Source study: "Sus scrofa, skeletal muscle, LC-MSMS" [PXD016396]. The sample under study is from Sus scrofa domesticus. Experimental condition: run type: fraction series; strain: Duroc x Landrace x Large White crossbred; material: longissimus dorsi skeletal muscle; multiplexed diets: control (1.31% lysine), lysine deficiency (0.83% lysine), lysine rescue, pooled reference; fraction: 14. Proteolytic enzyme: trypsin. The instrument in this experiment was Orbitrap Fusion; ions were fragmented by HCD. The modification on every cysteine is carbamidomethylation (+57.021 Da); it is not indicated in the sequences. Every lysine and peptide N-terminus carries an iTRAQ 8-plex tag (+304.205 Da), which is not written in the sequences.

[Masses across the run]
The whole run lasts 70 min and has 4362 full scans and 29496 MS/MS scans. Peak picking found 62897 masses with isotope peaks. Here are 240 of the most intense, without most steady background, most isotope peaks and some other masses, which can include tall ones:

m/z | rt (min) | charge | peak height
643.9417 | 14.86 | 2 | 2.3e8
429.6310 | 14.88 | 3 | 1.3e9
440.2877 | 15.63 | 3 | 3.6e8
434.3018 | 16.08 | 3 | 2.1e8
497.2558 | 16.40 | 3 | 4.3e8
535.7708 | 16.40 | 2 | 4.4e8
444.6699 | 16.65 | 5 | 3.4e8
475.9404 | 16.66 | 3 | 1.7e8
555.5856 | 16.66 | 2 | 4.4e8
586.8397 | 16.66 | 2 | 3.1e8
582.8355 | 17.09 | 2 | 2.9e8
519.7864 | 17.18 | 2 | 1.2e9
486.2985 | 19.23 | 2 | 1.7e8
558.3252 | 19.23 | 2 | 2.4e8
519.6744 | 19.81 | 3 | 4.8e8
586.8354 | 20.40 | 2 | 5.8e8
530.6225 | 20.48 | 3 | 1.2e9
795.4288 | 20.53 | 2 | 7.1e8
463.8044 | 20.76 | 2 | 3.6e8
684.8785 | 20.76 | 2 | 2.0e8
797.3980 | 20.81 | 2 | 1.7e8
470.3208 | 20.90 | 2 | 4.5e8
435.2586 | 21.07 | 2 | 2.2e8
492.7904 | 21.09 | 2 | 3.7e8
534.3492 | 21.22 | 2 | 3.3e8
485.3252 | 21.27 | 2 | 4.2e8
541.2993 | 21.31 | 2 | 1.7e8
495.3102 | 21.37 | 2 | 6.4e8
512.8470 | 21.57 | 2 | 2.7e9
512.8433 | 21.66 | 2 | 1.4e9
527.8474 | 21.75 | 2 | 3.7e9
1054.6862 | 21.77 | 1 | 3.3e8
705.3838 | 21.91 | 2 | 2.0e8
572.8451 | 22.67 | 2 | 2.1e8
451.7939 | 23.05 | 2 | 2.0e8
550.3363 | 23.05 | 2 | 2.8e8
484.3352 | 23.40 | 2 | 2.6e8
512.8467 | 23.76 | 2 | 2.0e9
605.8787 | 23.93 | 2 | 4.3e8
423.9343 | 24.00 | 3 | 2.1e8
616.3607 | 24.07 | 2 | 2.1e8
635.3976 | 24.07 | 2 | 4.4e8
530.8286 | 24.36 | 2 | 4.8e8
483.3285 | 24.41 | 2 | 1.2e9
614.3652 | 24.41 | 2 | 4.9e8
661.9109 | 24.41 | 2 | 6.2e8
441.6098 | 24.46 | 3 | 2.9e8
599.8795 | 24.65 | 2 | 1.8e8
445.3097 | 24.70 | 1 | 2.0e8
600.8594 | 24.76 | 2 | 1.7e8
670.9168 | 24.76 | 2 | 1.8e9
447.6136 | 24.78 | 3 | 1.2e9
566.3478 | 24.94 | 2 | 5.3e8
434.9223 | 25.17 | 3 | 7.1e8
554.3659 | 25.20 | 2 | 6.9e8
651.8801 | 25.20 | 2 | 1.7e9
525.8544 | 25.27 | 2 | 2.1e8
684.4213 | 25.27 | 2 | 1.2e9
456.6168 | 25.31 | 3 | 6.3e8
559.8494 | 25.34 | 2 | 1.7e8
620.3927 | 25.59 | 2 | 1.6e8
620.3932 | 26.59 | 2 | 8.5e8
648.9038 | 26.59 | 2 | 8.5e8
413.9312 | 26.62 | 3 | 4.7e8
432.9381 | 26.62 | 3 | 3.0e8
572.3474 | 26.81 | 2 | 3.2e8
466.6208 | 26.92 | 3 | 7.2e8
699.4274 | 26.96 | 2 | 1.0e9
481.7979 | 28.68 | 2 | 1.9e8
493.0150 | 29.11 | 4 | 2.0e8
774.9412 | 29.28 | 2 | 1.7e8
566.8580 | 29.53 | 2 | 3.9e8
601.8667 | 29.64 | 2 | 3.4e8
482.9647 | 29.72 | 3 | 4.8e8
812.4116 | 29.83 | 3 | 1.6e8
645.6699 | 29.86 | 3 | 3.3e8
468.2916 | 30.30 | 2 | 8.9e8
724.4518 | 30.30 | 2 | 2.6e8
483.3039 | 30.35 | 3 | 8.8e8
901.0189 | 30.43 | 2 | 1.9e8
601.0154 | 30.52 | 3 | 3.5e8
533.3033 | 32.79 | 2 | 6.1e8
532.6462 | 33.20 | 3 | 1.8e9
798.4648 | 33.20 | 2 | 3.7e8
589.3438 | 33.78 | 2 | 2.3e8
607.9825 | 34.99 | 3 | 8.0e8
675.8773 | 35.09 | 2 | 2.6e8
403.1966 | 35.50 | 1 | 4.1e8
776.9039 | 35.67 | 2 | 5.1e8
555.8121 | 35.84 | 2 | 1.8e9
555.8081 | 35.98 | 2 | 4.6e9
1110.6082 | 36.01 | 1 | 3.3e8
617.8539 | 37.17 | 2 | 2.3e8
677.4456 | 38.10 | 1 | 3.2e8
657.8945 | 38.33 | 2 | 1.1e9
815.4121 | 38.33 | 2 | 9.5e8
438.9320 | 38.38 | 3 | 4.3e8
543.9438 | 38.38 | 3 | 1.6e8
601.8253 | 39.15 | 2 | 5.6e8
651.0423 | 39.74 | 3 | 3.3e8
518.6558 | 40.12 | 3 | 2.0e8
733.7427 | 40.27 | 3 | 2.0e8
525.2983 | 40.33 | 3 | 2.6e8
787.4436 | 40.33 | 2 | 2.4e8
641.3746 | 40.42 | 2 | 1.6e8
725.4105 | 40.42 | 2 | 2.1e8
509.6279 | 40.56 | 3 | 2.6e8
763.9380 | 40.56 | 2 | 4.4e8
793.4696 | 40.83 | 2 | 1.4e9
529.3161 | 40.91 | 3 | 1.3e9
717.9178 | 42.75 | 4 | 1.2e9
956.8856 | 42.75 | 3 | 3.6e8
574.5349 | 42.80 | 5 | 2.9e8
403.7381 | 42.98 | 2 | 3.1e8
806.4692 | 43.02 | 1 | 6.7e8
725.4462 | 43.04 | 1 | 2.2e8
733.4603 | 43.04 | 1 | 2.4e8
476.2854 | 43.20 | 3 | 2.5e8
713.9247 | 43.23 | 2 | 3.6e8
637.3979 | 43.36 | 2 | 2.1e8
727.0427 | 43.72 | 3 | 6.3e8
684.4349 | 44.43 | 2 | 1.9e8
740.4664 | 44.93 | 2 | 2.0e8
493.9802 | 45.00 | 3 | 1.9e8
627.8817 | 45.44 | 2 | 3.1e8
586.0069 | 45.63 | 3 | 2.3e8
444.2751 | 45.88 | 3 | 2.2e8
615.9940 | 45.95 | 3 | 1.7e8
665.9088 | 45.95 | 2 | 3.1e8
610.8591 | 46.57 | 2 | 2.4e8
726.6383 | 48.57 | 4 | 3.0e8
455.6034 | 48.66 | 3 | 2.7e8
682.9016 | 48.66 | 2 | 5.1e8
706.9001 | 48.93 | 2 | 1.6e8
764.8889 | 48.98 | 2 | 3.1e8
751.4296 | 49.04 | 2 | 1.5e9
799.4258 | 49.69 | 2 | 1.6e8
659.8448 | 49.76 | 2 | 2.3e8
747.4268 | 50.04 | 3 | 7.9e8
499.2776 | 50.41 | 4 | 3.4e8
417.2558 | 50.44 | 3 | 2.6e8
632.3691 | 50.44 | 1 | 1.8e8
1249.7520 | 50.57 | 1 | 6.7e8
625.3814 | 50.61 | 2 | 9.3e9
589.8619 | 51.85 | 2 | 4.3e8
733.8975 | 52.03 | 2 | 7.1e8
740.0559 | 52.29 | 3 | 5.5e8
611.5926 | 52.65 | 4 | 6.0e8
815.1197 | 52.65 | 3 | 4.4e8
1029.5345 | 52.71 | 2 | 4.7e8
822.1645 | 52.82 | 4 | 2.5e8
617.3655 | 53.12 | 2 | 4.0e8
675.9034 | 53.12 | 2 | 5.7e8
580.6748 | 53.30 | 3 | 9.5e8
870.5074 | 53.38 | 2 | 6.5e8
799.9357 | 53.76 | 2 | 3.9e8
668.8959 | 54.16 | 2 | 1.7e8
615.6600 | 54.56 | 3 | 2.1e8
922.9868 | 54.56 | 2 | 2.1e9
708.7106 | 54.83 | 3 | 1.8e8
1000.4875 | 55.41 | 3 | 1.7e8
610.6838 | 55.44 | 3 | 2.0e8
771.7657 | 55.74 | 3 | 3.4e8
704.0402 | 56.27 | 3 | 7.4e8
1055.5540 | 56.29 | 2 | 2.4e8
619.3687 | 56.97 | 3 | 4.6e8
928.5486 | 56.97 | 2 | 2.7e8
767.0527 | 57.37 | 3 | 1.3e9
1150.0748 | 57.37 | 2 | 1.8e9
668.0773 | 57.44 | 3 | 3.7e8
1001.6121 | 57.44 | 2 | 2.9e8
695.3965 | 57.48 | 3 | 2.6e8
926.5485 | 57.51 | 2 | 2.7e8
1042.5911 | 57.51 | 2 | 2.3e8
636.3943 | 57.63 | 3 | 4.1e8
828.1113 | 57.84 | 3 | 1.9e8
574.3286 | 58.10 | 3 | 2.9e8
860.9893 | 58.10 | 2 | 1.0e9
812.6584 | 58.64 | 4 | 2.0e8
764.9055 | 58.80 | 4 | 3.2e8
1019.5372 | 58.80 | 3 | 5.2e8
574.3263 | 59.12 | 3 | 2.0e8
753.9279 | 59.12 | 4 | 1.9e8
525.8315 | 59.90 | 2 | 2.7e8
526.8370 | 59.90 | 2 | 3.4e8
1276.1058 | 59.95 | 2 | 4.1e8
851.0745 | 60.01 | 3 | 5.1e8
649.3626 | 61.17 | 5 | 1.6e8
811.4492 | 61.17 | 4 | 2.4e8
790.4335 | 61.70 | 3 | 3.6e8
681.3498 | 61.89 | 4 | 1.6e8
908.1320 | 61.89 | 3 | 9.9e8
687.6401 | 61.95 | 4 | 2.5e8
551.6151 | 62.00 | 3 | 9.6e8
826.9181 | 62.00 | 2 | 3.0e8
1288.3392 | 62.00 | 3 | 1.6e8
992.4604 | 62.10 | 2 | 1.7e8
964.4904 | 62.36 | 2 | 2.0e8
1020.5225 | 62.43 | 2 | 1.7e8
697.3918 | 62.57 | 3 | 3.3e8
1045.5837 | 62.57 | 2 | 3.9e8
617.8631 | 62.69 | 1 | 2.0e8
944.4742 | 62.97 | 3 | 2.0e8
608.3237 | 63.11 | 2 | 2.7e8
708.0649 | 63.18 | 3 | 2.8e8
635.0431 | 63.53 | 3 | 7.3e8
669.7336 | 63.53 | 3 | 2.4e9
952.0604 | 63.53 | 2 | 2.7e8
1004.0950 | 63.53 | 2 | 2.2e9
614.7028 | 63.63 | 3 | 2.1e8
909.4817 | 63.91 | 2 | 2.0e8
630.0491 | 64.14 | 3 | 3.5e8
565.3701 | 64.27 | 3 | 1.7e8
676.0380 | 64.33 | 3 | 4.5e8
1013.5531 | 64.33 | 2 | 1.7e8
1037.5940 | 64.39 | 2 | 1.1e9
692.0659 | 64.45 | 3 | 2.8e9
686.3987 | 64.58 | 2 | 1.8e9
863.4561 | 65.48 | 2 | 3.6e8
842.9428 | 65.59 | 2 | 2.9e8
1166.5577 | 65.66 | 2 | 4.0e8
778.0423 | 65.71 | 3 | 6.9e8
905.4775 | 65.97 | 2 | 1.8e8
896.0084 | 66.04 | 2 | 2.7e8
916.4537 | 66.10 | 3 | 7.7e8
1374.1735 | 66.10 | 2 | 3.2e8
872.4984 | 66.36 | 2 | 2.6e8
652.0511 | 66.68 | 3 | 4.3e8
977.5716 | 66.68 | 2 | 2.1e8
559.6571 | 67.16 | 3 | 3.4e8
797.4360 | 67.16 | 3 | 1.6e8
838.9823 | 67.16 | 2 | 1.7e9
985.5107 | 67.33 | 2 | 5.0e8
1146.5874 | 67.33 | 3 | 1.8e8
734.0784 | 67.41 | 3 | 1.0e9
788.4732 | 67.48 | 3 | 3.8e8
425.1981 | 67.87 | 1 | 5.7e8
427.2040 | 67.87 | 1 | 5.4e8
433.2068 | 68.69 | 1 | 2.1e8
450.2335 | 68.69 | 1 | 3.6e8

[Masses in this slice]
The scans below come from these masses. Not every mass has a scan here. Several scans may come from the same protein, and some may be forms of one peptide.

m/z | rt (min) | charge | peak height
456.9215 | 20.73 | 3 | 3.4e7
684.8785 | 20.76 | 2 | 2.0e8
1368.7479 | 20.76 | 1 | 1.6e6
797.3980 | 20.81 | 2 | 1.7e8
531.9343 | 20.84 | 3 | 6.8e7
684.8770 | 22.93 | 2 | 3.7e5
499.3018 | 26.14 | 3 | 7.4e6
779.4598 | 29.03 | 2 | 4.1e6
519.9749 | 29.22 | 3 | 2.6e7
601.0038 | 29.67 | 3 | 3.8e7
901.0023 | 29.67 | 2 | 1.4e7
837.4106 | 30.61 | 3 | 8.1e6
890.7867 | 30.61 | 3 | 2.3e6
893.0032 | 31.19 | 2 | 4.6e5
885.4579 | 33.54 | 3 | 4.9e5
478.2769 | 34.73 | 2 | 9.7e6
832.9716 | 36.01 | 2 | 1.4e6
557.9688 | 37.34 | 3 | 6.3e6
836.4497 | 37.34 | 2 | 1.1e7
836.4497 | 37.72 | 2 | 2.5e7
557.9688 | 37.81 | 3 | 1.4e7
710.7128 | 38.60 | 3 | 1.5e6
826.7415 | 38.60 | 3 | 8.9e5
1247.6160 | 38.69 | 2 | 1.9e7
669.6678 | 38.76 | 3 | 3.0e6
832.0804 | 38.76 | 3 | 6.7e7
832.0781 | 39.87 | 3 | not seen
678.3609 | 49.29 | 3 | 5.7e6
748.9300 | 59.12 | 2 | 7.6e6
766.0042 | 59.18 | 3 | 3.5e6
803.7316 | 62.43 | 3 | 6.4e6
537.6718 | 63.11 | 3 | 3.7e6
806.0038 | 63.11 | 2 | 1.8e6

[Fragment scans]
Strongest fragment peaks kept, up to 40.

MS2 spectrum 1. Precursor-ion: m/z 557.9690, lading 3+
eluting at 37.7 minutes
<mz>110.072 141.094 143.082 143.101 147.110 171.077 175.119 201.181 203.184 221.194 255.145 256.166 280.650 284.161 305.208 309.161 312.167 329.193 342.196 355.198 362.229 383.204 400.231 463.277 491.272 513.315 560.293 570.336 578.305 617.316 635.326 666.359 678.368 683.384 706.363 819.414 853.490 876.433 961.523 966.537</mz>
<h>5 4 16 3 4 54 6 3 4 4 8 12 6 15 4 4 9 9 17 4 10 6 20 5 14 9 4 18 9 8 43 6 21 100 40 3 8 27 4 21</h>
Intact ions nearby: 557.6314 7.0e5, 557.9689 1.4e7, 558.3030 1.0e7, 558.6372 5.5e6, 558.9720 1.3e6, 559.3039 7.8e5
Matched peaks: 175.119: y1 +R | 329.193: y3 +GP | 400.231: y4 +A | 513.315: y5 +I | 570.336: y6 +G | 683.384: y7 +P[+15.9949] | 342.196: y7^2+ | 853.490: y9 +GL | 966.537: y10 +P[+15.9949] | 491.272: b2 +GE | 578.305: b3 +S | 635.326: b4 +G | 706.363: b5 +A | 819.414: b6 +P[+15.9949] | 876.433: b7 +G | 255.145: y2-NH3 | 312.167: y3-NH3 | 383.204: y4-NH3 | 666.359: y7-NH3 | 560.293: b3-H2O | 617.316: b4-H2O | 463.277: a2 | 678.368: a5 | 143.082: P[+15.9949]G-CO internal | 171.077: P[+15.9949]G internal | 284.161: P[+15.9949]GL internal | 355.198: AP[+15.9949]GL internal
Candidate peptides:
1. GESGAP[+15.9949]GLP[+15.9949]GIAGPR (highly likely)

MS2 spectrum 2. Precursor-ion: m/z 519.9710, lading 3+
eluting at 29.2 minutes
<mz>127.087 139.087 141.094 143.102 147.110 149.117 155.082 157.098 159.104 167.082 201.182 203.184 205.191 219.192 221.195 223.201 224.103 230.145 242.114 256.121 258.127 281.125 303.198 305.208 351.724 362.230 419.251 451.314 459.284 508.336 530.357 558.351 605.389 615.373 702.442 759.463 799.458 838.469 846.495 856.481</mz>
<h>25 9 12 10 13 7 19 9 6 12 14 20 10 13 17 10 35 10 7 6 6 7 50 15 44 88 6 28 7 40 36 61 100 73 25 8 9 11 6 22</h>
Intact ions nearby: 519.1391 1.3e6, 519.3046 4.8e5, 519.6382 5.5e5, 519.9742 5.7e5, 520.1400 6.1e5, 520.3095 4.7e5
Matched peaks: 451.314: y1 +K | 508.336: y2 +G | 605.389: y3 +P | 303.198: y3^2+ | 702.442: y4 +P | 351.724: y4^2+ | 759.463: y5 +G | 846.495: y6 +S | 362.230: b1 +G | 459.284: b2 +P | 558.351: b3 +V | 615.373: b4 +G | 799.458: b6 +PS | 856.481: b7 +G | 838.469: b7-H2O | 530.357: a3 | 127.087: GP-CO internal | 155.082: GP internal | 157.098: VG internal | 224.103: GPS-H2O internal | 242.114: GPS internal
Candidate peptides:
1. GPVGPSGPPGK (highly likely)

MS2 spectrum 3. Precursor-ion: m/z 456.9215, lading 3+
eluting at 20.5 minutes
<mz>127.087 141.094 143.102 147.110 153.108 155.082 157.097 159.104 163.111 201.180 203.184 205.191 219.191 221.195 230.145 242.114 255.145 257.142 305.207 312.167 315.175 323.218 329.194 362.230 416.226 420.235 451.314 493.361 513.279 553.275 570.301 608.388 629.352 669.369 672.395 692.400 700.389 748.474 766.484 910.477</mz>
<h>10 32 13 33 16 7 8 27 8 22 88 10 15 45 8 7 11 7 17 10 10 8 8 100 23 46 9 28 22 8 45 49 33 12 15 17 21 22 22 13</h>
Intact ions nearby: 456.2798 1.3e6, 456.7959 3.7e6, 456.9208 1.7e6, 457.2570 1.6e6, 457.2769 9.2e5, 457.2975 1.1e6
Matched peaks: 329.194: y3 +GPR | 416.226: y4 +S | 513.279: y5 +P | 257.142: y5^2+ | 570.301: y6 +G | 669.369: y7 +V | 910.477: y10 +P[+15.9949]GA | 629.352: b4 | 700.389: b5 +A | 255.145: y2-NH3 | 312.167: y3-NH3 | 553.275: y6-NH3 | 672.395: a5 | 242.114: P[+15.9949]GA internal
Candidate peptides:
1. GPP[+15.9949]GAVGPSGPR (more likely than not)

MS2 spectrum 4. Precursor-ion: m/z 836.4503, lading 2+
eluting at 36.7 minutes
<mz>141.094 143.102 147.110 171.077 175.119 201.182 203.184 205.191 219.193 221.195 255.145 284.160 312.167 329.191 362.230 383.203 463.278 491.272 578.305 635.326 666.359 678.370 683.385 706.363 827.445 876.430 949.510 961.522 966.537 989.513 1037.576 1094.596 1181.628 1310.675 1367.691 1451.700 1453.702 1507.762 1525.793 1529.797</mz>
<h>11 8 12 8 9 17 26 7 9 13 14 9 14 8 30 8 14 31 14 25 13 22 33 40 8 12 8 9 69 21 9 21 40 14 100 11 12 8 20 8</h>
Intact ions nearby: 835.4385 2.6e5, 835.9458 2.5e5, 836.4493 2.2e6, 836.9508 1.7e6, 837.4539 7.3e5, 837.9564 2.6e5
The same neutral mass as scan 1, at another charge. The peaks in common include that scan's b3, b4, b5, b7, y1, y3, y7 and y10.
Matched peaks: 175.119: y1 +R | 329.191: y3 +GP | 683.385: y7 | 966.537: y10 +P[+15.9949]GL | 1037.576: y11 +A | 1094.596: y12 +G | 1181.628: y13 +S | 1310.675: y14 +E | 362.230: b1 +G | 491.272: b2 +E | 578.305: b3 +S | 635.326: b4 +G | 706.363: b5 +A | 876.430: b7 +P[+15.9949]G | 989.513: b8 +L | 255.145: y2-NH3 | 312.167: y3-NH3 | 383.203: y4-NH3 | 666.359: y7-NH3 | 949.510: y10-NH3 | 463.278: a2 | 678.370: a5 | 961.522: a8 | 827.445: precursor-H2O^2+ | 171.077: P[+15.9949]G internal | 284.160: P[+15.9949]GL internal
Candidate peptides:
1. GESGAP[+15.9949]GLP[+15.9949]GIAGPR (more likely than not)

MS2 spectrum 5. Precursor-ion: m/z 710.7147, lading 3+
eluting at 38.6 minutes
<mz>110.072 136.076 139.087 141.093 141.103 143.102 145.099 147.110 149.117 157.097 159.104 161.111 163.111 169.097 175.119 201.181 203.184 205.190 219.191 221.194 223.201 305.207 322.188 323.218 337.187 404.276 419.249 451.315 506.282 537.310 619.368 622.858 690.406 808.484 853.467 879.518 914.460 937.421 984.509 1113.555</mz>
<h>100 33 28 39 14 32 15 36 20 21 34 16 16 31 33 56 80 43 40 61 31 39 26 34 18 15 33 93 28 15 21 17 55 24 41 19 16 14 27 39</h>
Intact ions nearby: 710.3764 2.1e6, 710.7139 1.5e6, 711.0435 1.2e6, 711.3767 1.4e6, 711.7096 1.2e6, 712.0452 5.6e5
Matched peaks: 451.315: y1 +K | 808.484: y5 | 879.518: y6 +A | 419.249: b1 +N | 506.282: b2 +S | 619.368: b3 +I | 690.406: b4 +A | 853.467: b5 +Y | 984.509: b6 +M | 1113.555: b7 +E | 110.072: H immonium | 136.076: Y immonium
Candidate peptides:
1. NSIAYMEHASGNVK selected as M+1 (almost certain)

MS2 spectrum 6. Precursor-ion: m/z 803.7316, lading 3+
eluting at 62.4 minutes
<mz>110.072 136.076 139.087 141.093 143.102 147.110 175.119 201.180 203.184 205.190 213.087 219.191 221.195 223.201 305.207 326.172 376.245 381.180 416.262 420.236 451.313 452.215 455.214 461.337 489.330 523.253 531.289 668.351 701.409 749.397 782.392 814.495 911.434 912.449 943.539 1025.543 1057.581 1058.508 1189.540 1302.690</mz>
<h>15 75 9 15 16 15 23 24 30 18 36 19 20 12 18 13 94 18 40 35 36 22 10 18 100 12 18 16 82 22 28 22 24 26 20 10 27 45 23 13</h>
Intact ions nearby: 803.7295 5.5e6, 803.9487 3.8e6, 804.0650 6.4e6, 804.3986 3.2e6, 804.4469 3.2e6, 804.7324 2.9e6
Matched peaks: 175.119: y1 +R | 416.262: y3 +QL | 531.289: y4 +D | 668.351: y5 +H | 782.392: y6 +N | 911.434: y7 +E | 1058.508: y8 +F | 1189.540: y9 +M | 376.245: b1 +A | 489.330: b2 +L | 701.409: b4 +PD | 814.495: b5 +I | 943.539: b6 +E | 1057.581: b7 +N | 461.337: a2 | 213.087: PD internal | 326.172: LPD internal | 455.214: PDIE internal | 110.072: H immonium | 136.076: Y immonium
Candidate peptides:
1. ALPDIENYMFENHDQLR (almost certain)

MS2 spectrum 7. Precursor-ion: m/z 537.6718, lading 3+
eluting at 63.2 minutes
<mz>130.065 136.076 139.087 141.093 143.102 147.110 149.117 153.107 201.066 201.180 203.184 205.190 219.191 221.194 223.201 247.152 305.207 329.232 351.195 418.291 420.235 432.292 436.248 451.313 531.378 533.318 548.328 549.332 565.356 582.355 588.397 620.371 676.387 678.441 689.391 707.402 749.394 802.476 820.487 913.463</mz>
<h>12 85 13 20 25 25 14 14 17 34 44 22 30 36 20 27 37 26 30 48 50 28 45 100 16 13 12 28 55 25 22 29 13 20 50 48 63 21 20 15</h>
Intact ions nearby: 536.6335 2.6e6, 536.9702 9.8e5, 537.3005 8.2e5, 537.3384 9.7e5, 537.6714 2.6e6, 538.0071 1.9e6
Matched peaks: 451.313: y1 +K | 565.356: y2 +N | 678.441: y3 +I | 436.248: b1 +M | 549.332: b2 +L | 620.371: b3 +A | 707.402: b4 +S | 820.487: b5 +I | 548.328: y2-NH3 | 689.391: b4-H2O | 802.476: b5-H2O
Candidate peptides:
1. MLASILINK (almost certain)

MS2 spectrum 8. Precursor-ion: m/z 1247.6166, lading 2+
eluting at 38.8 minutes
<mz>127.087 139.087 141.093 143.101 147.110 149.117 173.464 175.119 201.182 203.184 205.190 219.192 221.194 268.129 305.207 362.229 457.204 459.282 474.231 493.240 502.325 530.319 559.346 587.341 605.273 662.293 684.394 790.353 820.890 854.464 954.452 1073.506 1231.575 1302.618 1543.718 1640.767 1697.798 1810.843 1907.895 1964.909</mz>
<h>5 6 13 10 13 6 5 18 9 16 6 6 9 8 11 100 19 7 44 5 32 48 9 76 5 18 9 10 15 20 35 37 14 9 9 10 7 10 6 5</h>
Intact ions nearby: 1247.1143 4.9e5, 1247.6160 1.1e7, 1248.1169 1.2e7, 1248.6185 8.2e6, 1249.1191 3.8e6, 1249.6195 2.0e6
Matched peaks: 175.119: y1 +R | 474.231: y4 +P[+15.9949]GE | 605.273: y5 +M | 662.293: y6 +G | 790.353: y7 +Q | 1073.506: y10 +P[+15.9949]GL | 1231.575: y12 +GT | 1302.618: y13 +A | 1543.718: y16 +P[+15.9949]GA | 1640.767: y17 +P | 820.890: y17^2+ | 1697.798: y18 +G | 1810.843: y19 +P[+15.9949] | 1907.895: y20 +P | 954.452: y20^2+ | 1964.909: y21 +G | 362.229: b1 +G | 459.282: b2 +P | 530.319: b3 +A | 587.341: b4 +G | 684.394: b5 +P | 854.464: b7 +P[+15.9949]G | 457.204: y4-NH3 | 502.325: a3 | 268.129: GPP[+15.9949] internal | 493.240: PAGPP[+15.9949]G internal
Candidate peptides:
1. GPAGPP[+15.9949]GPP[+15.9949]GAAGTP[+15.9949]GLQGMP[+15.9949]GER (more likely than not)

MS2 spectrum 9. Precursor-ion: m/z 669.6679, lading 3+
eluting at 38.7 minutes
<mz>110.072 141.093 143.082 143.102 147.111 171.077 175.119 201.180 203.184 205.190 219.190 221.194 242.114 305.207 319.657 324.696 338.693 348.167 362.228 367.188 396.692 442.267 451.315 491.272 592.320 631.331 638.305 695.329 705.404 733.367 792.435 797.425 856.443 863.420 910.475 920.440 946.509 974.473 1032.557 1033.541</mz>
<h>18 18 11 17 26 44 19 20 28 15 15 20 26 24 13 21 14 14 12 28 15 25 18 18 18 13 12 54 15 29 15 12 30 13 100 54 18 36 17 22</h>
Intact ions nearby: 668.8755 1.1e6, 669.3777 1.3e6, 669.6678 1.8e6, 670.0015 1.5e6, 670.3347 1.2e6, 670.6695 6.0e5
Matched peaks: 175.119: y1 +R | 733.367: y7 | 367.188: y7^2+ | 974.473: y10 +P[+15.9949]GA | 362.228: b1 +G | 491.272: b2 +E | 638.305: b3 +M[+15.9949] | 695.329: b4 +G | 863.420: b6 +PA | 920.440: b7 +G | 1033.541: b8 +I | 797.425: y9-CH4SO | 910.475: y10-CH4SO | 631.331: b4-CH4SO | 856.443: b7-CH4SO | 242.114: P[+15.9949]GA internal
Candidate peptides:
1. GEM[+15.9949]GPAGIP[+15.9949]GAP[+15.9949]GLM[+15.9949]GAR (about even)

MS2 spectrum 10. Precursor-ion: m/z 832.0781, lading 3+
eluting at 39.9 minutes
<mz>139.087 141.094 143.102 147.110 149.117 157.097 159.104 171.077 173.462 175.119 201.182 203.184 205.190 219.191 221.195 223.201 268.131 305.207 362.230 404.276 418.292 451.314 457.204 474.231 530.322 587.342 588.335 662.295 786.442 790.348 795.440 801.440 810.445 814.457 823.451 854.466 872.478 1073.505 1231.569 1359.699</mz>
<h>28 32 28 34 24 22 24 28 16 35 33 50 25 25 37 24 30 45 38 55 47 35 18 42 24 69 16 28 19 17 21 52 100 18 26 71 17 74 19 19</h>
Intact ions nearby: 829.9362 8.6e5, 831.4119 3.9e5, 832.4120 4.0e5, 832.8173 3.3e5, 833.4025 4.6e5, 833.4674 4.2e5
Matched peaks: 175.119: y1 +R | 474.231: y4 +P[+15.9949]GE | 662.295: y6 +GM | 790.348: y7 +Q | 1073.505: y10 +P[+15.9949]GL | 1231.569: y12 +GT | 362.230: b1 +G | 530.322: b3 +PA | 587.342: b4 +G | 854.466: b7 +PP[+15.9949]G | 457.204: y4-NH3 | 268.131: GPP[+15.9949] internal
Candidate peptides:
1. GPAGPP[+15.9949]GPP[+15.9949]GAAGTP[+15.9949]GLQGMP[+15.9949]GER (less likely)

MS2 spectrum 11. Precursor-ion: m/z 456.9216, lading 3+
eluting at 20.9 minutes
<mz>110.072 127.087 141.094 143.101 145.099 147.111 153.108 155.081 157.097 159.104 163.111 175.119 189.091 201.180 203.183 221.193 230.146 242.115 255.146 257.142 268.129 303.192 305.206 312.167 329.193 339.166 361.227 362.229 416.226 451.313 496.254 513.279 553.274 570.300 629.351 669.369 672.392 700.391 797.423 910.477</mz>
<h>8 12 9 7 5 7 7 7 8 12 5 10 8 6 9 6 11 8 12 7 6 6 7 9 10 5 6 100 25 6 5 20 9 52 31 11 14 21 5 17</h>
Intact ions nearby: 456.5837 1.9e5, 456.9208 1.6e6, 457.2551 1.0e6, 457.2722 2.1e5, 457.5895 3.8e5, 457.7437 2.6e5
Matched peaks: 175.119: y1 +R | 329.193: y3 +GP | 416.226: y4 +S | 513.279: y5 +P | 257.142: y5^2+ | 570.300: y6 +G | 669.369: y7 +V | 797.423: y9 +GA | 910.477: y10 +P[+15.9949] | 362.229: b1 +G | 629.351: b4 +PP[+15.9949]G | 700.391: b5 +A | 255.146: y2-NH3 | 312.167: y3-NH3 | 496.254: y5-NH3 | 553.274: y6-NH3 | 127.087: GP-CO internal | 155.081: GP internal | 157.097: VG internal | 242.115: P[+15.9949]GA internal | 268.129: PP[+15.9949]G internal | 339.166: PP[+15.9949]GA internal
Candidate peptides:
1. GPP[+15.9949]GAVGPSGPR (highly likely)

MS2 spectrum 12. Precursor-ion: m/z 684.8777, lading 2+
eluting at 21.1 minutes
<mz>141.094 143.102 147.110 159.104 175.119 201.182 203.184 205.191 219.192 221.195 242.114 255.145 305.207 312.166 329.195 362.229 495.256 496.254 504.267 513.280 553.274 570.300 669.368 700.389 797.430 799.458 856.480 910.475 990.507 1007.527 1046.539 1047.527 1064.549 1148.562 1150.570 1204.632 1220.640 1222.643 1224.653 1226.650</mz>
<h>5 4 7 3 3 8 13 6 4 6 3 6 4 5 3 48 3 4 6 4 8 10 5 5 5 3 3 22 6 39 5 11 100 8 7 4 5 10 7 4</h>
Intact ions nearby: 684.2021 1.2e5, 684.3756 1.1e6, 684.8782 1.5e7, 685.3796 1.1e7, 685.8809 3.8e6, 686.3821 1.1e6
Same neutral mass as scan 11, at another charge and at about the same time. Shared peaks include scan 11's b5, y1, y3, y5, y6, y7, y9 and y10.
Matched peaks: 175.119: y1 +R | 329.195: y3 +GP | 513.280: y5 +PS | 570.300: y6 +G | 669.368: y7 +V | 797.430: y9 +GA | 910.475: y10 +P[+15.9949] | 1007.527: y11 +P | 504.267: y11^2+ | 362.229: b1 +G | 700.389: b5 | 799.458: b6 +V | 856.480: b7 +G | 255.145: y2-NH3 | 312.166: y3-NH3 | 496.254: y5-NH3 | 553.274: y6-NH3 | 990.507: y11-NH3 | 495.256: y11-H2O^2+ | 242.114: P[+15.9949]GA internal
Candidate peptides:
1. GPP[+15.9949]GAVGPSGPR (highly likely)

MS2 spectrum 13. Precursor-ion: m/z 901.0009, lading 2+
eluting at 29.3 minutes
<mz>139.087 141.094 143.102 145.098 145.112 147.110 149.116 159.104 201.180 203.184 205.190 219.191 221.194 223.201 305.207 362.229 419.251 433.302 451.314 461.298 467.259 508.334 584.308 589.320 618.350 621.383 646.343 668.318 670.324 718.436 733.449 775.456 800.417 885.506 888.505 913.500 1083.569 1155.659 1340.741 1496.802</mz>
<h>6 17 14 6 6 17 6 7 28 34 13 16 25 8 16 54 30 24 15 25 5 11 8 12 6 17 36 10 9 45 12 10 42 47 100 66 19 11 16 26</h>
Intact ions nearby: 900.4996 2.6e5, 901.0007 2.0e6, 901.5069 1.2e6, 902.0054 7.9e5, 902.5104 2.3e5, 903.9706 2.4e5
Matched peaks: 451.314: y1 +K | 508.334: y2 +G | 621.383: y3 +P[+15.9949] | 718.436: y4 +P | 775.456: y5 +G | 888.505: y6 +P[+15.9949] | 1155.659: y9 +PGL | 362.229: b1 +G | 419.251: b2 +G | 589.320: b4 +P[+15.9949]G | 646.343: b5 +G | 800.417: b7 +PG | 913.500: b8 +L | 1083.569: b10 +P[+15.9949]G | 433.302: y1-H2O | 618.350: a5 | 885.506: a8
Candidate peptides:
1. GGP[+15.9949]GGPGLP[+15.9949]GPP[+15.9949]GK (more likely than not)

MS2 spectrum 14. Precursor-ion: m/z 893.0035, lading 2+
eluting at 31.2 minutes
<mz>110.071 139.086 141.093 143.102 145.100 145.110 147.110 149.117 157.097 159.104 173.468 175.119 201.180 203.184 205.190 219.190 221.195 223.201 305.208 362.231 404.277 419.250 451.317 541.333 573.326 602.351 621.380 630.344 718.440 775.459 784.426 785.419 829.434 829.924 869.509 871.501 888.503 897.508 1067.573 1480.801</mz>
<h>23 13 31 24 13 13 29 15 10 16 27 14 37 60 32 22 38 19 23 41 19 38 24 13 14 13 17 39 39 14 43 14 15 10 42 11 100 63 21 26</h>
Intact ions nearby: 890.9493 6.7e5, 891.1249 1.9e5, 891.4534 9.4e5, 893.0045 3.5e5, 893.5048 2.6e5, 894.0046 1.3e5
Matched peaks: 451.317: y1 +K | 621.380: y3 +P[+15.9949]G | 718.440: y4 +P | 775.459: y5 +G | 888.503: y6 +P[+15.9949] | 362.231: b1 +G | 419.250: b2 +G | 573.326: b4 +PG | 630.344: b5 +G | 784.426: b7 +PG | 897.508: b8 +L | 1067.573: b10 +P[+15.9949]G | 602.351: a5 | 869.509: a8
Candidate peptides:
1. GGPGGPGLP[+15.9949]GPP[+15.9949]GK (more likely than not)

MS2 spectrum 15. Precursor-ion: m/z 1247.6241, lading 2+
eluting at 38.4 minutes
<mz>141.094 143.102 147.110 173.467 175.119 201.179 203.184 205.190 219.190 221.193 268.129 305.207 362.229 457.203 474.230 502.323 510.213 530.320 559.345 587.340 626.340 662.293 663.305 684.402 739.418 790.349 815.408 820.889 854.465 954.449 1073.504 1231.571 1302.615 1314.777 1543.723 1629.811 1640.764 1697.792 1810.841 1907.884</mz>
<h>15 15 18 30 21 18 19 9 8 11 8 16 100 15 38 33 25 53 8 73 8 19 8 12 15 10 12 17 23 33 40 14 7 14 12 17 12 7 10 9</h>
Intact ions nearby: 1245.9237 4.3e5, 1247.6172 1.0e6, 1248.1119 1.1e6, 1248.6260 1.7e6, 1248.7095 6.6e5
Matched peaks: 175.119: y1 +R | 474.230: y4 +P[+15.9949]GE | 662.293: y6 +GM | 790.349: y7 +Q | 1073.504: y10 +P[+15.9949]GL | 1231.571: y12 +GT | 1302.615: y13 +A | 1543.723: y16 +P[+15.9949]GA | 1640.764: y17 +P | 820.889: y17^2+ | 1697.792: y18 +G | 1810.841: y19 +P[+15.9949] | 1907.884: y20 +P | 954.449: y20^2+ | 362.229: b1 +G | 530.320: b3 +PA | 587.340: b4 +G | 684.402: b5 +P | 854.465: b7 +P[+15.9949]G | 457.203: y4-NH3 | 502.323: a3 | 268.129: GPP[+15.9949] internal
Candidate peptides:
1. GPAGPP[+15.9949]GPP[+15.9949]GAAGTP[+15.9949]GLQGMP[+15.9949]GER (about even)

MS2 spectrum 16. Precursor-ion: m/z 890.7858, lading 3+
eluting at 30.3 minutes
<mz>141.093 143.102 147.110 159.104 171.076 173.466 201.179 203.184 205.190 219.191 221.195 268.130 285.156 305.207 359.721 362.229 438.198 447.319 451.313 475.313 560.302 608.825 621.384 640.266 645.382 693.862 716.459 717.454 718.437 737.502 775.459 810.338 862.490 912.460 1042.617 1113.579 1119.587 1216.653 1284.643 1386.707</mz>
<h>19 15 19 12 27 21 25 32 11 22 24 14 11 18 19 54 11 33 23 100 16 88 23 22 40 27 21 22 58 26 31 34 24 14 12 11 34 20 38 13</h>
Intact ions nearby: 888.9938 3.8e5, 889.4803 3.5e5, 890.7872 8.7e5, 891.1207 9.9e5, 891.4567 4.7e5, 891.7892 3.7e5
Matched peaks: 451.313: y1 +K | 621.384: y3 +P[+15.9949]G | 718.437: y4 +P | 359.721: y4^2+ | 775.459: y5 +G | 862.490: y6 +S | 1119.587: y9 +P[+15.9949]GS | 560.302: y9^2+ | 1216.653: y10 +P | 608.825: y10^2+ | 1386.707: y12 +P[+15.9949]G | 693.862: y12^2+ | 362.229: b1 +G | 475.313: b2 +L | 645.382: b4 +P[+15.9949]G | 1113.579: b9 | 1284.643: b11 +GN | 447.319: a2 | 171.076: P[+15.9949]G internal | 268.130: P[+15.9949]GP internal | 438.198: P[+15.9949]GPP[+15.9949]G internal
Candidate peptides:
1. GLP[+15.9949]GPP[+15.9949]GSNGNP[+15.9949]GPP[+15.9949]GSSGPP[+15.9949]GK (more likely than not)

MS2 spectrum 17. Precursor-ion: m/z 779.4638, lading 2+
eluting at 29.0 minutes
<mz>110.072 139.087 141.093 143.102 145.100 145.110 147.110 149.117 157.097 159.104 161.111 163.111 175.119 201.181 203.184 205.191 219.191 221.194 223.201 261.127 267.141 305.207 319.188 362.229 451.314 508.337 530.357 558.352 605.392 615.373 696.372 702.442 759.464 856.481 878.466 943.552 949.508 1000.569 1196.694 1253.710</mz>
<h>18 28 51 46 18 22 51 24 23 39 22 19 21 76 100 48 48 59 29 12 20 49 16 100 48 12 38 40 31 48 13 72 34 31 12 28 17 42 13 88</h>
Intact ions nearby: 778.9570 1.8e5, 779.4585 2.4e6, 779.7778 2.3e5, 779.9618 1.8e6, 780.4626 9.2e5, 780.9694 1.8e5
Same neutral mass as scan 2, in a different charge state and at about the same time. Shared peaks include scan 2's b3, b4, b7, y1, y2, y3, y4 and y5.
Matched peaks: 451.314: y1 +K | 508.337: y2 +G | 605.392: y3 +P | 702.442: y4 +P | 759.464: y5 +G | 943.552: y7 +PS | 1000.569: y8 +G | 1196.694: y10 +PV | 362.229: b1 +G | 558.352: b3 +PV | 615.373: b4 +G | 856.481: b7 +PSG | 530.357: a3
Candidate peptides:
1. GPVGPSGPPGK (almost certain)

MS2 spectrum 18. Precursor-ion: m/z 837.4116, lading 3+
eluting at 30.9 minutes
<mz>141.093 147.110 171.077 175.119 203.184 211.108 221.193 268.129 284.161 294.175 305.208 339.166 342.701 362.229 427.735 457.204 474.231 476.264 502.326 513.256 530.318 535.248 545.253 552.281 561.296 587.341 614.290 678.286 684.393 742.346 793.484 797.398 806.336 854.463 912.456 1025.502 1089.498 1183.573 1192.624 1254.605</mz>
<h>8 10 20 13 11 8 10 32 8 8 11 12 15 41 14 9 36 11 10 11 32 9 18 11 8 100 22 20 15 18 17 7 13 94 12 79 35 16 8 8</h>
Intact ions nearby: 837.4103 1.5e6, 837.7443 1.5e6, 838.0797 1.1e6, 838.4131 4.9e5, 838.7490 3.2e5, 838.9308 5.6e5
Matched peaks: 175.119: y1 +R | 474.231: y4 +P[+15.9949]GE | 678.286: y6 +GM[+15.9949] | 806.336: y7 +Q | 1089.498: y10 +P[+15.9949]GL | 545.253: y10^2+ | 362.229: b1 +G | 530.318: b3 +PA | 587.341: b4 +G | 684.393: b5 +P | 854.463: b7 +P[+15.9949]G | 1192.624: b11 | 457.204: y4-NH3 | 614.290: y6-CH4SO | 742.346: y7-CH4SO | 912.456: y9-CH4SO | 1025.502: y10-CH4SO | 1183.573: y12-CH4SO | 1254.605: y13-CH4SO | 502.326: a3 | 171.077: P[+15.9949]G internal | 211.108: PP[+15.9949] internal | 268.129: GPP[+15.9949] internal | 284.161: P[+15.9949]GL internal | 339.166: AGPP[+15.9949] internal | 535.248: PP[+15.9949]GPP[+15.9949]G internal
Candidate peptides:
1. GPAGPP[+15.9949]GPP[+15.9949]GAAGTP[+15.9949]GLQGM[+15.9949]P[+15.9949]GER (about even)

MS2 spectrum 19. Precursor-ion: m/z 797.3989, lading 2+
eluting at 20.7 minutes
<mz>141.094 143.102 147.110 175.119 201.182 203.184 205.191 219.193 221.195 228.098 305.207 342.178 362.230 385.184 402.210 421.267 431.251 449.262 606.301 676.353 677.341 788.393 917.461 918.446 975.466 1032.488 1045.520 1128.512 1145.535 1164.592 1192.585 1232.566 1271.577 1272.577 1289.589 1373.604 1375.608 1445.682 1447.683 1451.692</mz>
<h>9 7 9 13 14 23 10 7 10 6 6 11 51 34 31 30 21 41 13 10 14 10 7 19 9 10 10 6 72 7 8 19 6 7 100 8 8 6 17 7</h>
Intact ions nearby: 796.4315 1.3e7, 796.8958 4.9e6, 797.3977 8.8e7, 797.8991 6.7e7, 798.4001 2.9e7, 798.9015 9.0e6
Matched peaks: 175.119: y1 +R | 402.210: y4 +P[+15.9949]GG | 606.301: y6 +GF | 677.341: y7 +A | 918.446: y10 +P[+15.9949]GA | 975.466: y11 +G | 1032.488: y12 +G | 1145.535: y13 +P[+15.9949] | 1232.566: y14 +S | 362.230: b1 +G | 449.262: b2 +S | 676.353: b5 +P[+15.9949]GG | 917.461: b8 +P[+15.9949]GA | 1045.520: b10 +AG | 1192.585: b11 +F | 385.184: y4-NH3 | 1128.512: y13-NH3 | 431.251: b2-H2O | 421.267: a2 | 1164.592: a11 | 788.393: precursor-H2O^2+ | 228.098: P[+15.9949]GG internal
Candidate peptides:
1. GSP[+15.9949]GGP[+15.9949]GAAGFP[+15.9949]GGR (more likely than not)

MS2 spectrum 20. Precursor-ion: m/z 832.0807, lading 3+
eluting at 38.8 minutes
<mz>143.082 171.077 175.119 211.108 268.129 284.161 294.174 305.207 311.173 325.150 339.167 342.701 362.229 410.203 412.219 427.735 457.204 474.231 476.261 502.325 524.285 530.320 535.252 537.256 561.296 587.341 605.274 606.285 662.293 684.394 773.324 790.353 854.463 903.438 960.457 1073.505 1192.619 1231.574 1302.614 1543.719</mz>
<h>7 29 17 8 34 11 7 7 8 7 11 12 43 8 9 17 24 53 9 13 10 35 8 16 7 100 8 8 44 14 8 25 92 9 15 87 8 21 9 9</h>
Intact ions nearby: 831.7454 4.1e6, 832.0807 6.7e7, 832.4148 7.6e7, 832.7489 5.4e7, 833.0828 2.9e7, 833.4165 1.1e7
Matched peaks: 175.119: y1 +R | 474.231: y4 +P[+15.9949]GE | 605.274: y5 +M | 662.293: y6 +G | 790.353: y7 +Q | 903.438: y8 +L | 960.457: y9 +G | 1073.505: y10 +P[+15.9949] | 537.256: y10^2+ | 1231.574: y12 +GT | 1302.614: y13 +A | 1543.719: y16 +P[+15.9949]GA | 362.229: b1 +G | 530.320: b3 +PA | 587.341: b4 +G | 684.394: b5 +P | 854.463: b7 +P[+15.9949]G | 1192.619: b11 | 457.204: y4-NH3 | 773.324: y7-NH3 | 502.325: a3 | 143.082: AA internal | 171.077: P[+15.9949]G internal | 211.108: PP[+15.9949] internal | 268.129: GPP[+15.9949] internal | 284.161: P[+15.9949]GL internal | 325.150: GPP[+15.9949]G internal | 339.167: AGPP[+15.9949] internal | 410.203: PP[+15.9949]GAA internal | 412.219: P[+15.9949]GLQ internal | 535.252: PP[+15.9949]GPP[+15.9949]G internal
Candidate peptides:
1. GPAGPP[+15.9949]GPP[+15.9949]GAAGTP[+15.9949]GLQGMP[+15.9949]GER (more likely than not)

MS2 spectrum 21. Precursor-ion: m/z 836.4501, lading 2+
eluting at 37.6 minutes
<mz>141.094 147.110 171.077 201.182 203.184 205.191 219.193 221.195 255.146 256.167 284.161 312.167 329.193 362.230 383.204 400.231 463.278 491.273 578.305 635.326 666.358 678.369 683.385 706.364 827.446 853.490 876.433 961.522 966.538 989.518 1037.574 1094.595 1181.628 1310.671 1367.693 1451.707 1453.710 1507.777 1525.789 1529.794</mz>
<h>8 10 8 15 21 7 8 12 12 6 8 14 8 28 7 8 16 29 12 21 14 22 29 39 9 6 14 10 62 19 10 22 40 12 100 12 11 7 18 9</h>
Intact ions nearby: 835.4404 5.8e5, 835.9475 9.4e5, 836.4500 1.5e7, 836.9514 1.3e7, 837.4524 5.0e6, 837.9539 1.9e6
The same neutral mass as scan 1, at another charge and at about the same time. Recurring here: that scan's b4, b5, b7, y3, y4, y7, y9 and y10.
Matched peaks: 329.193: y3 +GPR | 400.231: y4 +A | 683.385: y7 +P[+15.9949]GI | 853.490: y9 +GL | 966.538: y10 +P[+15.9949] | 1037.574: y11 +A | 1094.595: y12 +G | 1181.628: y13 +S | 1310.671: y14 +E | 362.230: b1 +G | 491.273: b2 +E | 578.305: b3 +S | 635.326: b4 +G | 706.364: b5 +A | 876.433: b7 +P[+15.9949]G | 989.518: b8 +L | 255.146: y2-NH3 | 312.167: y3-NH3 | 383.204: y4-NH3 | 666.358: y7-NH3 | 463.278: a2 | 678.369: a5 | 961.522: a8 | 827.446: precursor-H2O^2+ | 171.077: P[+15.9949]G internal | 284.161: P[+15.9949]GL internal
Candidate peptides:
1. GESGAP[+15.9949]GLP[+15.9949]GIAGPR (more likely than not)

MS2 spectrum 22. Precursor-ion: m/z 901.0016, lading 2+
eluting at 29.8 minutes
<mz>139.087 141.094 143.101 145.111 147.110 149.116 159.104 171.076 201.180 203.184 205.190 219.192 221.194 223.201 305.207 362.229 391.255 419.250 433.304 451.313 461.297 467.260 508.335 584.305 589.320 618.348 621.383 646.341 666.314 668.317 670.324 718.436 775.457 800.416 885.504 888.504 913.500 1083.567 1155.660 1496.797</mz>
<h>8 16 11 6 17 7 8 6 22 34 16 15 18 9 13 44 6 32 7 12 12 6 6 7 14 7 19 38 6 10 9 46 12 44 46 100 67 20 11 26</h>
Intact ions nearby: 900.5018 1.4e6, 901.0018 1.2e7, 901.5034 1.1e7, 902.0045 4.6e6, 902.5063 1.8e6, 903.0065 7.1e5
Matched peaks: 451.313: y1 +K | 508.335: y2 +G | 621.383: y3 +P[+15.9949] | 718.436: y4 +P | 775.457: y5 +G | 888.504: y6 +P[+15.9949] | 1155.660: y9 +PGL | 362.229: b1 +G | 419.250: b2 +G | 589.320: b4 +P[+15.9949]G | 646.341: b5 +G | 800.416: b7 +PG | 913.500: b8 +L | 1083.567: b10 +P[+15.9949]G | 433.304: y1-H2O | 391.255: a2 | 618.348: a5 | 885.504: a8 | 171.076: GP[+15.9949] internal
Candidate peptides:
1. GGP[+15.9949]GGPGLP[+15.9949]GPP[+15.9949]GK (more likely than not)

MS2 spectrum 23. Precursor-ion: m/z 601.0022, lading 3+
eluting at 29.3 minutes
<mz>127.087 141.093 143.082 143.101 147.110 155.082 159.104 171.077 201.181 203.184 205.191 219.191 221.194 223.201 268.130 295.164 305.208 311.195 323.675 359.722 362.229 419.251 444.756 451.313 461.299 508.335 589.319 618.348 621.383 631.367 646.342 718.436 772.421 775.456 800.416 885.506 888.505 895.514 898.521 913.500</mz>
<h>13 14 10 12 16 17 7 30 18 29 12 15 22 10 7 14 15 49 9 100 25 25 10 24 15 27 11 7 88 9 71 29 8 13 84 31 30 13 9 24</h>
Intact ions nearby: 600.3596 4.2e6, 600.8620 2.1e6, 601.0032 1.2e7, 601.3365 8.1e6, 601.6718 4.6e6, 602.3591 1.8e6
Matched peaks: 451.313: y1 +K | 508.335: y2 +G | 621.383: y3 +P[+15.9949] | 311.195: y3^2+ | 718.436: y4 +P | 359.722: y4^2+ | 775.456: y5 +G | 888.505: y6 +P[+15.9949] | 444.756: y6^2+ | 362.229: b1 +G | 419.251: b2 +G | 589.319: b4 +P[+15.9949]G | 646.342: b5 +G | 800.416: b7 +PG | 913.500: b8 +L | 618.348: a5 | 772.421: a7 | 885.506: a8 | 127.087: GP-CO internal | 143.082: GP[+15.9949]-CO internal | 155.082: GP internal | 171.077: GP[+15.9949] internal | 305.208: whole tag
Candidate peptides:
1. GGP[+15.9949]GGPGLP[+15.9949]GPP[+15.9949]GK (more likely than not)

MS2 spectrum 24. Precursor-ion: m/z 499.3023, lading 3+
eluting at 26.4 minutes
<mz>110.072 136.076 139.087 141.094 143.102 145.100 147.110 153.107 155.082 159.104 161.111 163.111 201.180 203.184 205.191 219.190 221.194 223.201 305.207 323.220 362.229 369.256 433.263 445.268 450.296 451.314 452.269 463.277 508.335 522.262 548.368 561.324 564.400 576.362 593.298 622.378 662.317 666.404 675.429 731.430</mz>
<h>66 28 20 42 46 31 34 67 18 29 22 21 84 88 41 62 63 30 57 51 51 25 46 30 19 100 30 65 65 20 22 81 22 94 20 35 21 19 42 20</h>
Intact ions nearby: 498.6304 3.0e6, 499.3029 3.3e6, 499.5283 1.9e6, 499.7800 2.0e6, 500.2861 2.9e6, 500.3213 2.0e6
Matched peaks: 451.314: y1 +K | 508.335: y2 +G | 622.378: y4 +GG | 362.229: b1 +G | 463.277: b2 +T | 576.362: b3 +I | 675.429: b4 +V | 445.268: b2-H2O | 548.368: a3 | 305.207: whole tag
Candidate peptides:
1. GTIVAQGGGK (highly likely)

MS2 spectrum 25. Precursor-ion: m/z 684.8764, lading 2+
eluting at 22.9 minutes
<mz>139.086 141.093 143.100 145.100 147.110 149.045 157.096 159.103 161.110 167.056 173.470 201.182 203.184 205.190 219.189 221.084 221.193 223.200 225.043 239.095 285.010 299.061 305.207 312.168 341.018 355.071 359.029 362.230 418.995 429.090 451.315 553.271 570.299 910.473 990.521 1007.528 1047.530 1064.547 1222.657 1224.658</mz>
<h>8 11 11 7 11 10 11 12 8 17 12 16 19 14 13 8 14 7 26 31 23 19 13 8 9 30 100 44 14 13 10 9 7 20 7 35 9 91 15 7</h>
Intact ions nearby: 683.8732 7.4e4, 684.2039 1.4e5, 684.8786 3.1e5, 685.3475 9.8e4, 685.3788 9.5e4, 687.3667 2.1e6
Matched peaks: 570.299: y6 | 910.473: y10 | 1007.528: y11 +P | 362.230: b1 +G | 312.168: y3-NH3 | 553.271: y6-NH3
Candidate peptides:
1. GPP[+15.9949]GAVGPSGPR (less likely)

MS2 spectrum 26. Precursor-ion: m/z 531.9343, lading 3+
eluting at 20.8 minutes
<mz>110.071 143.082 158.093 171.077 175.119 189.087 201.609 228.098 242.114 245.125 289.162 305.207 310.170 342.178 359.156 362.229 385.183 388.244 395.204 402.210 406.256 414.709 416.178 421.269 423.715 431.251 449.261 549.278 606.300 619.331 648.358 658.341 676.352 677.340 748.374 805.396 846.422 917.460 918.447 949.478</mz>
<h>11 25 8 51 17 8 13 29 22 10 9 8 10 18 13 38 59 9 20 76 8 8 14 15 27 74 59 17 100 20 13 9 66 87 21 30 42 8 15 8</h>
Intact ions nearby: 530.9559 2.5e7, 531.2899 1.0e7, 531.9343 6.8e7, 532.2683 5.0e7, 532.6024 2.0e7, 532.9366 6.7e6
Matched peaks: 175.119: y1 +R | 289.162: y3 +GG | 402.210: y4 +P[+15.9949] | 201.609: y4^2+ | 549.278: y5 +F | 606.300: y6 +G | 677.340: y7 +A | 748.374: y8 +A | 805.396: y9 +G | 918.447: y10 +P[+15.9949] | 362.229: b1 +G | 449.261: b2 +S | 619.331: b4 +P[+15.9949]G | 676.352: b5 +G | 846.422: b7 +P[+15.9949]G | 917.460: b8 +A | 158.093: y1-NH3 | 385.183: y4-NH3 | 431.251: b2-H2O | 658.341: b5-H2O | 421.269: a2 | 648.358: a5 | 143.082: AA internal | 171.077: P[+15.9949]G internal | 228.098: P[+15.9949]GG internal | 242.114: P[+15.9949]GA internal
Candidate peptides:
1. GSP[+15.9949]GGP[+15.9949]GAAGFP[+15.9949]GGR (more likely than not)

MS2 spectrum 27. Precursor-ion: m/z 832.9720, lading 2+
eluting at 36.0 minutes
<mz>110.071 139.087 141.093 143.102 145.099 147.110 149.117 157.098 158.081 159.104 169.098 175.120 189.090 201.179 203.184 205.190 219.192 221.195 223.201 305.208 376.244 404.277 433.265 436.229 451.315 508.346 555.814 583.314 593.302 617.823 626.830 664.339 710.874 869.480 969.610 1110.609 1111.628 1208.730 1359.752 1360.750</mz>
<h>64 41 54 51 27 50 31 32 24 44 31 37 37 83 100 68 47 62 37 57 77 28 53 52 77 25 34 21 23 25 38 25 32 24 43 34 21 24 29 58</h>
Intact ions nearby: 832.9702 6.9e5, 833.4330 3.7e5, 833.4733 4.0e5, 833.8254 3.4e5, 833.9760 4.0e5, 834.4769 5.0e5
Matched peaks: 451.315: y1 +K | 508.346: y2 +G | 593.302: b2 +CQ | 664.339: b3 +A | 110.071: H immonium
Candidate peptides:
1. CQALEHLGK selected as M+1 (less likely)
2. QYSIPREAQLR (less likely)
Another sequence also explains some of the peaks.

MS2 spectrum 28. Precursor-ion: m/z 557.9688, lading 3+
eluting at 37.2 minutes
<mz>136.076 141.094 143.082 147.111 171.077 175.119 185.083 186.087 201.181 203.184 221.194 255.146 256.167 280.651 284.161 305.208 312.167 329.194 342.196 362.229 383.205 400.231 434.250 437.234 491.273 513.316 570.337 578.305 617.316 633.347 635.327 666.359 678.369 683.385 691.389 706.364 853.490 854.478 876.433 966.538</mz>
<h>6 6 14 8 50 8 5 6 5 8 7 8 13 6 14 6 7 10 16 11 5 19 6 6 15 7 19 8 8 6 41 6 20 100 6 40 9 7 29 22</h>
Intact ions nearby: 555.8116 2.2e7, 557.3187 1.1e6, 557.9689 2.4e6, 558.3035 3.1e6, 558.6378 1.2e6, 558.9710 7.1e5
Same precursor as scan 1. The peaks in common include scan 1's y3, y4, y5, y6, y7, y7^2+, y9 and y10.
Matched peaks: 175.119: y1 +R | 329.194: y3 +GP | 400.231: y4 +A | 513.316: y5 +I | 570.337: y6 +G | 683.385: y7 +P[+15.9949] | 342.196: y7^2+ | 853.490: y9 +GL | 966.538: y10 +P[+15.9949] | 491.273: b2 +GE | 578.305: b3 +S | 635.327: b4 +G | 706.364: b5 +A | 876.433: b7 +P[+15.9949]G | 255.146: y2-NH3 | 312.167: y3-NH3 | 383.205: y4-NH3 | 666.359: y7-NH3 | 617.316: b4-H2O | 678.369: a5 | 143.082: P[+15.9949]G-CO internal | 171.077: P[+15.9949]G internal | 284.161: P[+15.9949]GL internal
Candidate peptides:
1. GESGAP[+15.9949]GLP[+15.9949]GIAGPR (highly likely)

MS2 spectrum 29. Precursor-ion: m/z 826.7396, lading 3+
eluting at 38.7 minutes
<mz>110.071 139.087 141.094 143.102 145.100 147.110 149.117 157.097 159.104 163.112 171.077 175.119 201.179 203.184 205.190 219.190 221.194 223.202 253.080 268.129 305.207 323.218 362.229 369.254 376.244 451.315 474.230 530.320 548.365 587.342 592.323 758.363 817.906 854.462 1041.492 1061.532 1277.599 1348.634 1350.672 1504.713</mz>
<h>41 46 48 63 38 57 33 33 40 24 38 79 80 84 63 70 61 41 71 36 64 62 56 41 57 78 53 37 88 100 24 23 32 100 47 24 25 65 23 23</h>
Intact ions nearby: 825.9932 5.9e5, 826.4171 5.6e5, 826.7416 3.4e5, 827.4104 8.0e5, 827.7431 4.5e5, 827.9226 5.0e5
Matched peaks: 175.119: y1 +R | 474.230: y4 +P[+15.9949]GE | 362.229: b1 +G | 530.320: b3 +PA | 587.342: b4 +G | 854.462: b7 +PP[+15.9949]G | 268.129: GPP[+15.9949] internal
Candidate peptides:
1. GPAGPP[+15.9949]GPPGAAGTP[+15.9949]GLQGMP[+15.9949]GER (less likely)
2. GPAGPP[+15.9949]GPP[+15.9949]GAAGTPGLQGMP[+15.9949]GER (less likely)
Positional isomers that this scan does not fully resolve.

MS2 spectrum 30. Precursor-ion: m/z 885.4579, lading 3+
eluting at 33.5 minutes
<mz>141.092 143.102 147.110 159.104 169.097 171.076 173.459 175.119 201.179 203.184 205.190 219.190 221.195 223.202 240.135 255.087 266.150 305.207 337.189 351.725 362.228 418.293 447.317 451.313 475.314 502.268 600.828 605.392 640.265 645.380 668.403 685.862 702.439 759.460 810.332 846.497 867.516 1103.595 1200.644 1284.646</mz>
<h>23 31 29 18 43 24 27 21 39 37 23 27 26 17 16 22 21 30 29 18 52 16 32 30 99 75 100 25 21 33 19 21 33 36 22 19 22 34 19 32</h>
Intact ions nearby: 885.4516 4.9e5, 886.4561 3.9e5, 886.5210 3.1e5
Matched peaks: 451.313: y1 +K | 605.392: y3 +PG | 702.439: y4 +P | 351.725: y4^2+ | 759.460: y5 +G | 846.497: y6 +S | 1103.595: y9 +P[+15.9949]GS | 1200.644: y10 +P | 600.828: y10^2+ | 685.862: y12^2+ +P[+15.9949]G | 362.228: b1 +G | 475.314: b2 +L | 645.380: b4 +P[+15.9949]G | 1284.646: b11 | 447.317: a2 | 171.076: P[+15.9949]G internal
Candidate peptides:
1. GLP[+15.9949]GPP[+15.9949]GSNGNP[+15.9949]GPP[+15.9949]GSSGPPGK (more likely than not)

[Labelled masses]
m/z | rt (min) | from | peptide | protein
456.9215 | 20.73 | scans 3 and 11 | GPP[+15.9949]GAVGPSGPR | COL3A1
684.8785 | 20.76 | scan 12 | GPP[+15.9949]GAVGPSGPR | COL3A1
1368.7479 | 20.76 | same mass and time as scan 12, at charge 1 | GPP[+15.9949]GAVGPSGPR | COL3A1
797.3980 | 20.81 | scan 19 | GSP[+15.9949]GGP[+15.9949]GAAGFP[+15.9949]GGR (uncertain) | COL3A1, if the peptide is right
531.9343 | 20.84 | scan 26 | GSP[+15.9949]GGP[+15.9949]GAAGFP[+15.9949]GGR (uncertain) | COL3A1, if the peptide is right
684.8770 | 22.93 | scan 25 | GPP[+15.9949]GAVGPSGPR (only a guess) | COL3A1, if the peptide is right
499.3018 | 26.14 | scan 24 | GTIVAQGGGK | Unc-45 myosin chaperone B (A0A8D1GAF6)
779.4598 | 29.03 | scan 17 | GPVGPSGPPGK | COL3A1
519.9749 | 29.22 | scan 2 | GPVGPSGPPGK | COL3A1
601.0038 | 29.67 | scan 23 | GGP[+15.9949]GGPGLP[+15.9949]GPP[+15.9949]GK (uncertain) | COL3A1, if the peptide is right
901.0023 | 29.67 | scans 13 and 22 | GGP[+15.9949]GGPGLP[+15.9949]GPP[+15.9949]GK (uncertain) | COL3A1, if the peptide is right
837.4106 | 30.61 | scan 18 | GPAGPP[+15.9949]GPP[+15.9949]GAAGTP[+15.9949]GLQGM[+15.9949]P[+15.9949]GER (only a guess) | COL3A1, if the peptide is right
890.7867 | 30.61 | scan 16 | GLP[+15.9949]GPP[+15.9949]GSNGNP[+15.9949]GPP[+15.9949]GSSGPP[+15.9949]GK (uncertain) | COL3A1, if the peptide is right
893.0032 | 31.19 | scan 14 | GGPGGPGLP[+15.9949]GPP[+15.9949]GK (uncertain) | COL3A1, if the peptide is right
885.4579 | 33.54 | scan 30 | GLP[+15.9949]GPP[+15.9949]GSNGNP[+15.9949]GPP[+15.9949]GSSGPPGK (uncertain) | COL3A1, if the peptide is right
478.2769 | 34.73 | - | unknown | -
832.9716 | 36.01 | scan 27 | CQALEHLGK selected as M+1 (only a guess) | Unc-45 myosin chaperone B (A0A8D1GAF6), if the peptide is right
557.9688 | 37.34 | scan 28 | GESGAP[+15.9949]GLP[+15.9949]GIAGPR | COL3A1
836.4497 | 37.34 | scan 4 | GESGAP[+15.9949]GLP[+15.9949]GIAGPR (uncertain) | COL3A1, if the peptide is right
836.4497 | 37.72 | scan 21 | GESGAP[+15.9949]GLP[+15.9949]GIAGPR (uncertain) | COL3A1, if the peptide is right
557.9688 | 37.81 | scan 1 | GESGAP[+15.9949]GLP[+15.9949]GIAGPR | COL3A1
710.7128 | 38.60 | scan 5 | NSIAYMEHASGNVK selected as M+1 | COL3A1
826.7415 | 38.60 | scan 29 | GPAGPP[+15.9949]GPPGAAGTP[+15.9949]GLQGMP[+15.9949]GER (only a guess) | COL3A1, if the peptide is right
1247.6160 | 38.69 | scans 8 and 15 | GPAGPP[+15.9949]GPP[+15.9949]GAAGTP[+15.9949]GLQGMP[+15.9949]GER (uncertain) | COL3A1, if the peptide is right
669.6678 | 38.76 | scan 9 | GEM[+15.9949]GPAGIP[+15.9949]GAP[+15.9949]GLM[+15.9949]GAR (only a guess) | COL3A1, if the peptide is right
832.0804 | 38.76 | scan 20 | GPAGPP[+15.9949]GPP[+15.9949]GAAGTP[+15.9949]GLQGMP[+15.9949]GER (uncertain) | COL3A1, if the peptide is right
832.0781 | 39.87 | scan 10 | GPAGPP[+15.9949]GPP[+15.9949]GAAGTP[+15.9949]GLQGMP[+15.9949]GER (only a guess) | COL3A1, if the peptide is right
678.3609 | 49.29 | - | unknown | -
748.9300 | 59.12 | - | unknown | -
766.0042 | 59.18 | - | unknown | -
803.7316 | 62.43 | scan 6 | ALPDIENYMFENHDQLR | Unc-45 myosin chaperone B (A0A8D1GAF6)
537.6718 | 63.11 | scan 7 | MLASILINK | Unc-45 myosin chaperone B (A0A8D1GAF6)
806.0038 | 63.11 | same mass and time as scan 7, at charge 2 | MLASILINK | Unc-45 myosin chaperone B (A0A8D1GAF6)

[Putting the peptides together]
- Scans 1, 2, 5, 11, 12, 17 and 28: 4 peptides of Collagen type III alpha 1 chain (COL3A1, A0A8D2BLC3). These scans cover residues 690-701, 786-800, 1146-1156 and 1379-1392 of its 1471 residues. Scans 3, 4, 8, 9, 10, 13, 14, 15, 16, 18, 19, 20, 21, 22, 23, 25, 26, 29 and 30 may belong here too.
- Scans 6, 7 and 24: 3 peptides of Unc-45 myosin chaperone B (A0A8D1GAF6). These scans cover residues 353-361, 666-675 and 786-802 of its 955 residues. Scan 27 may belong here too.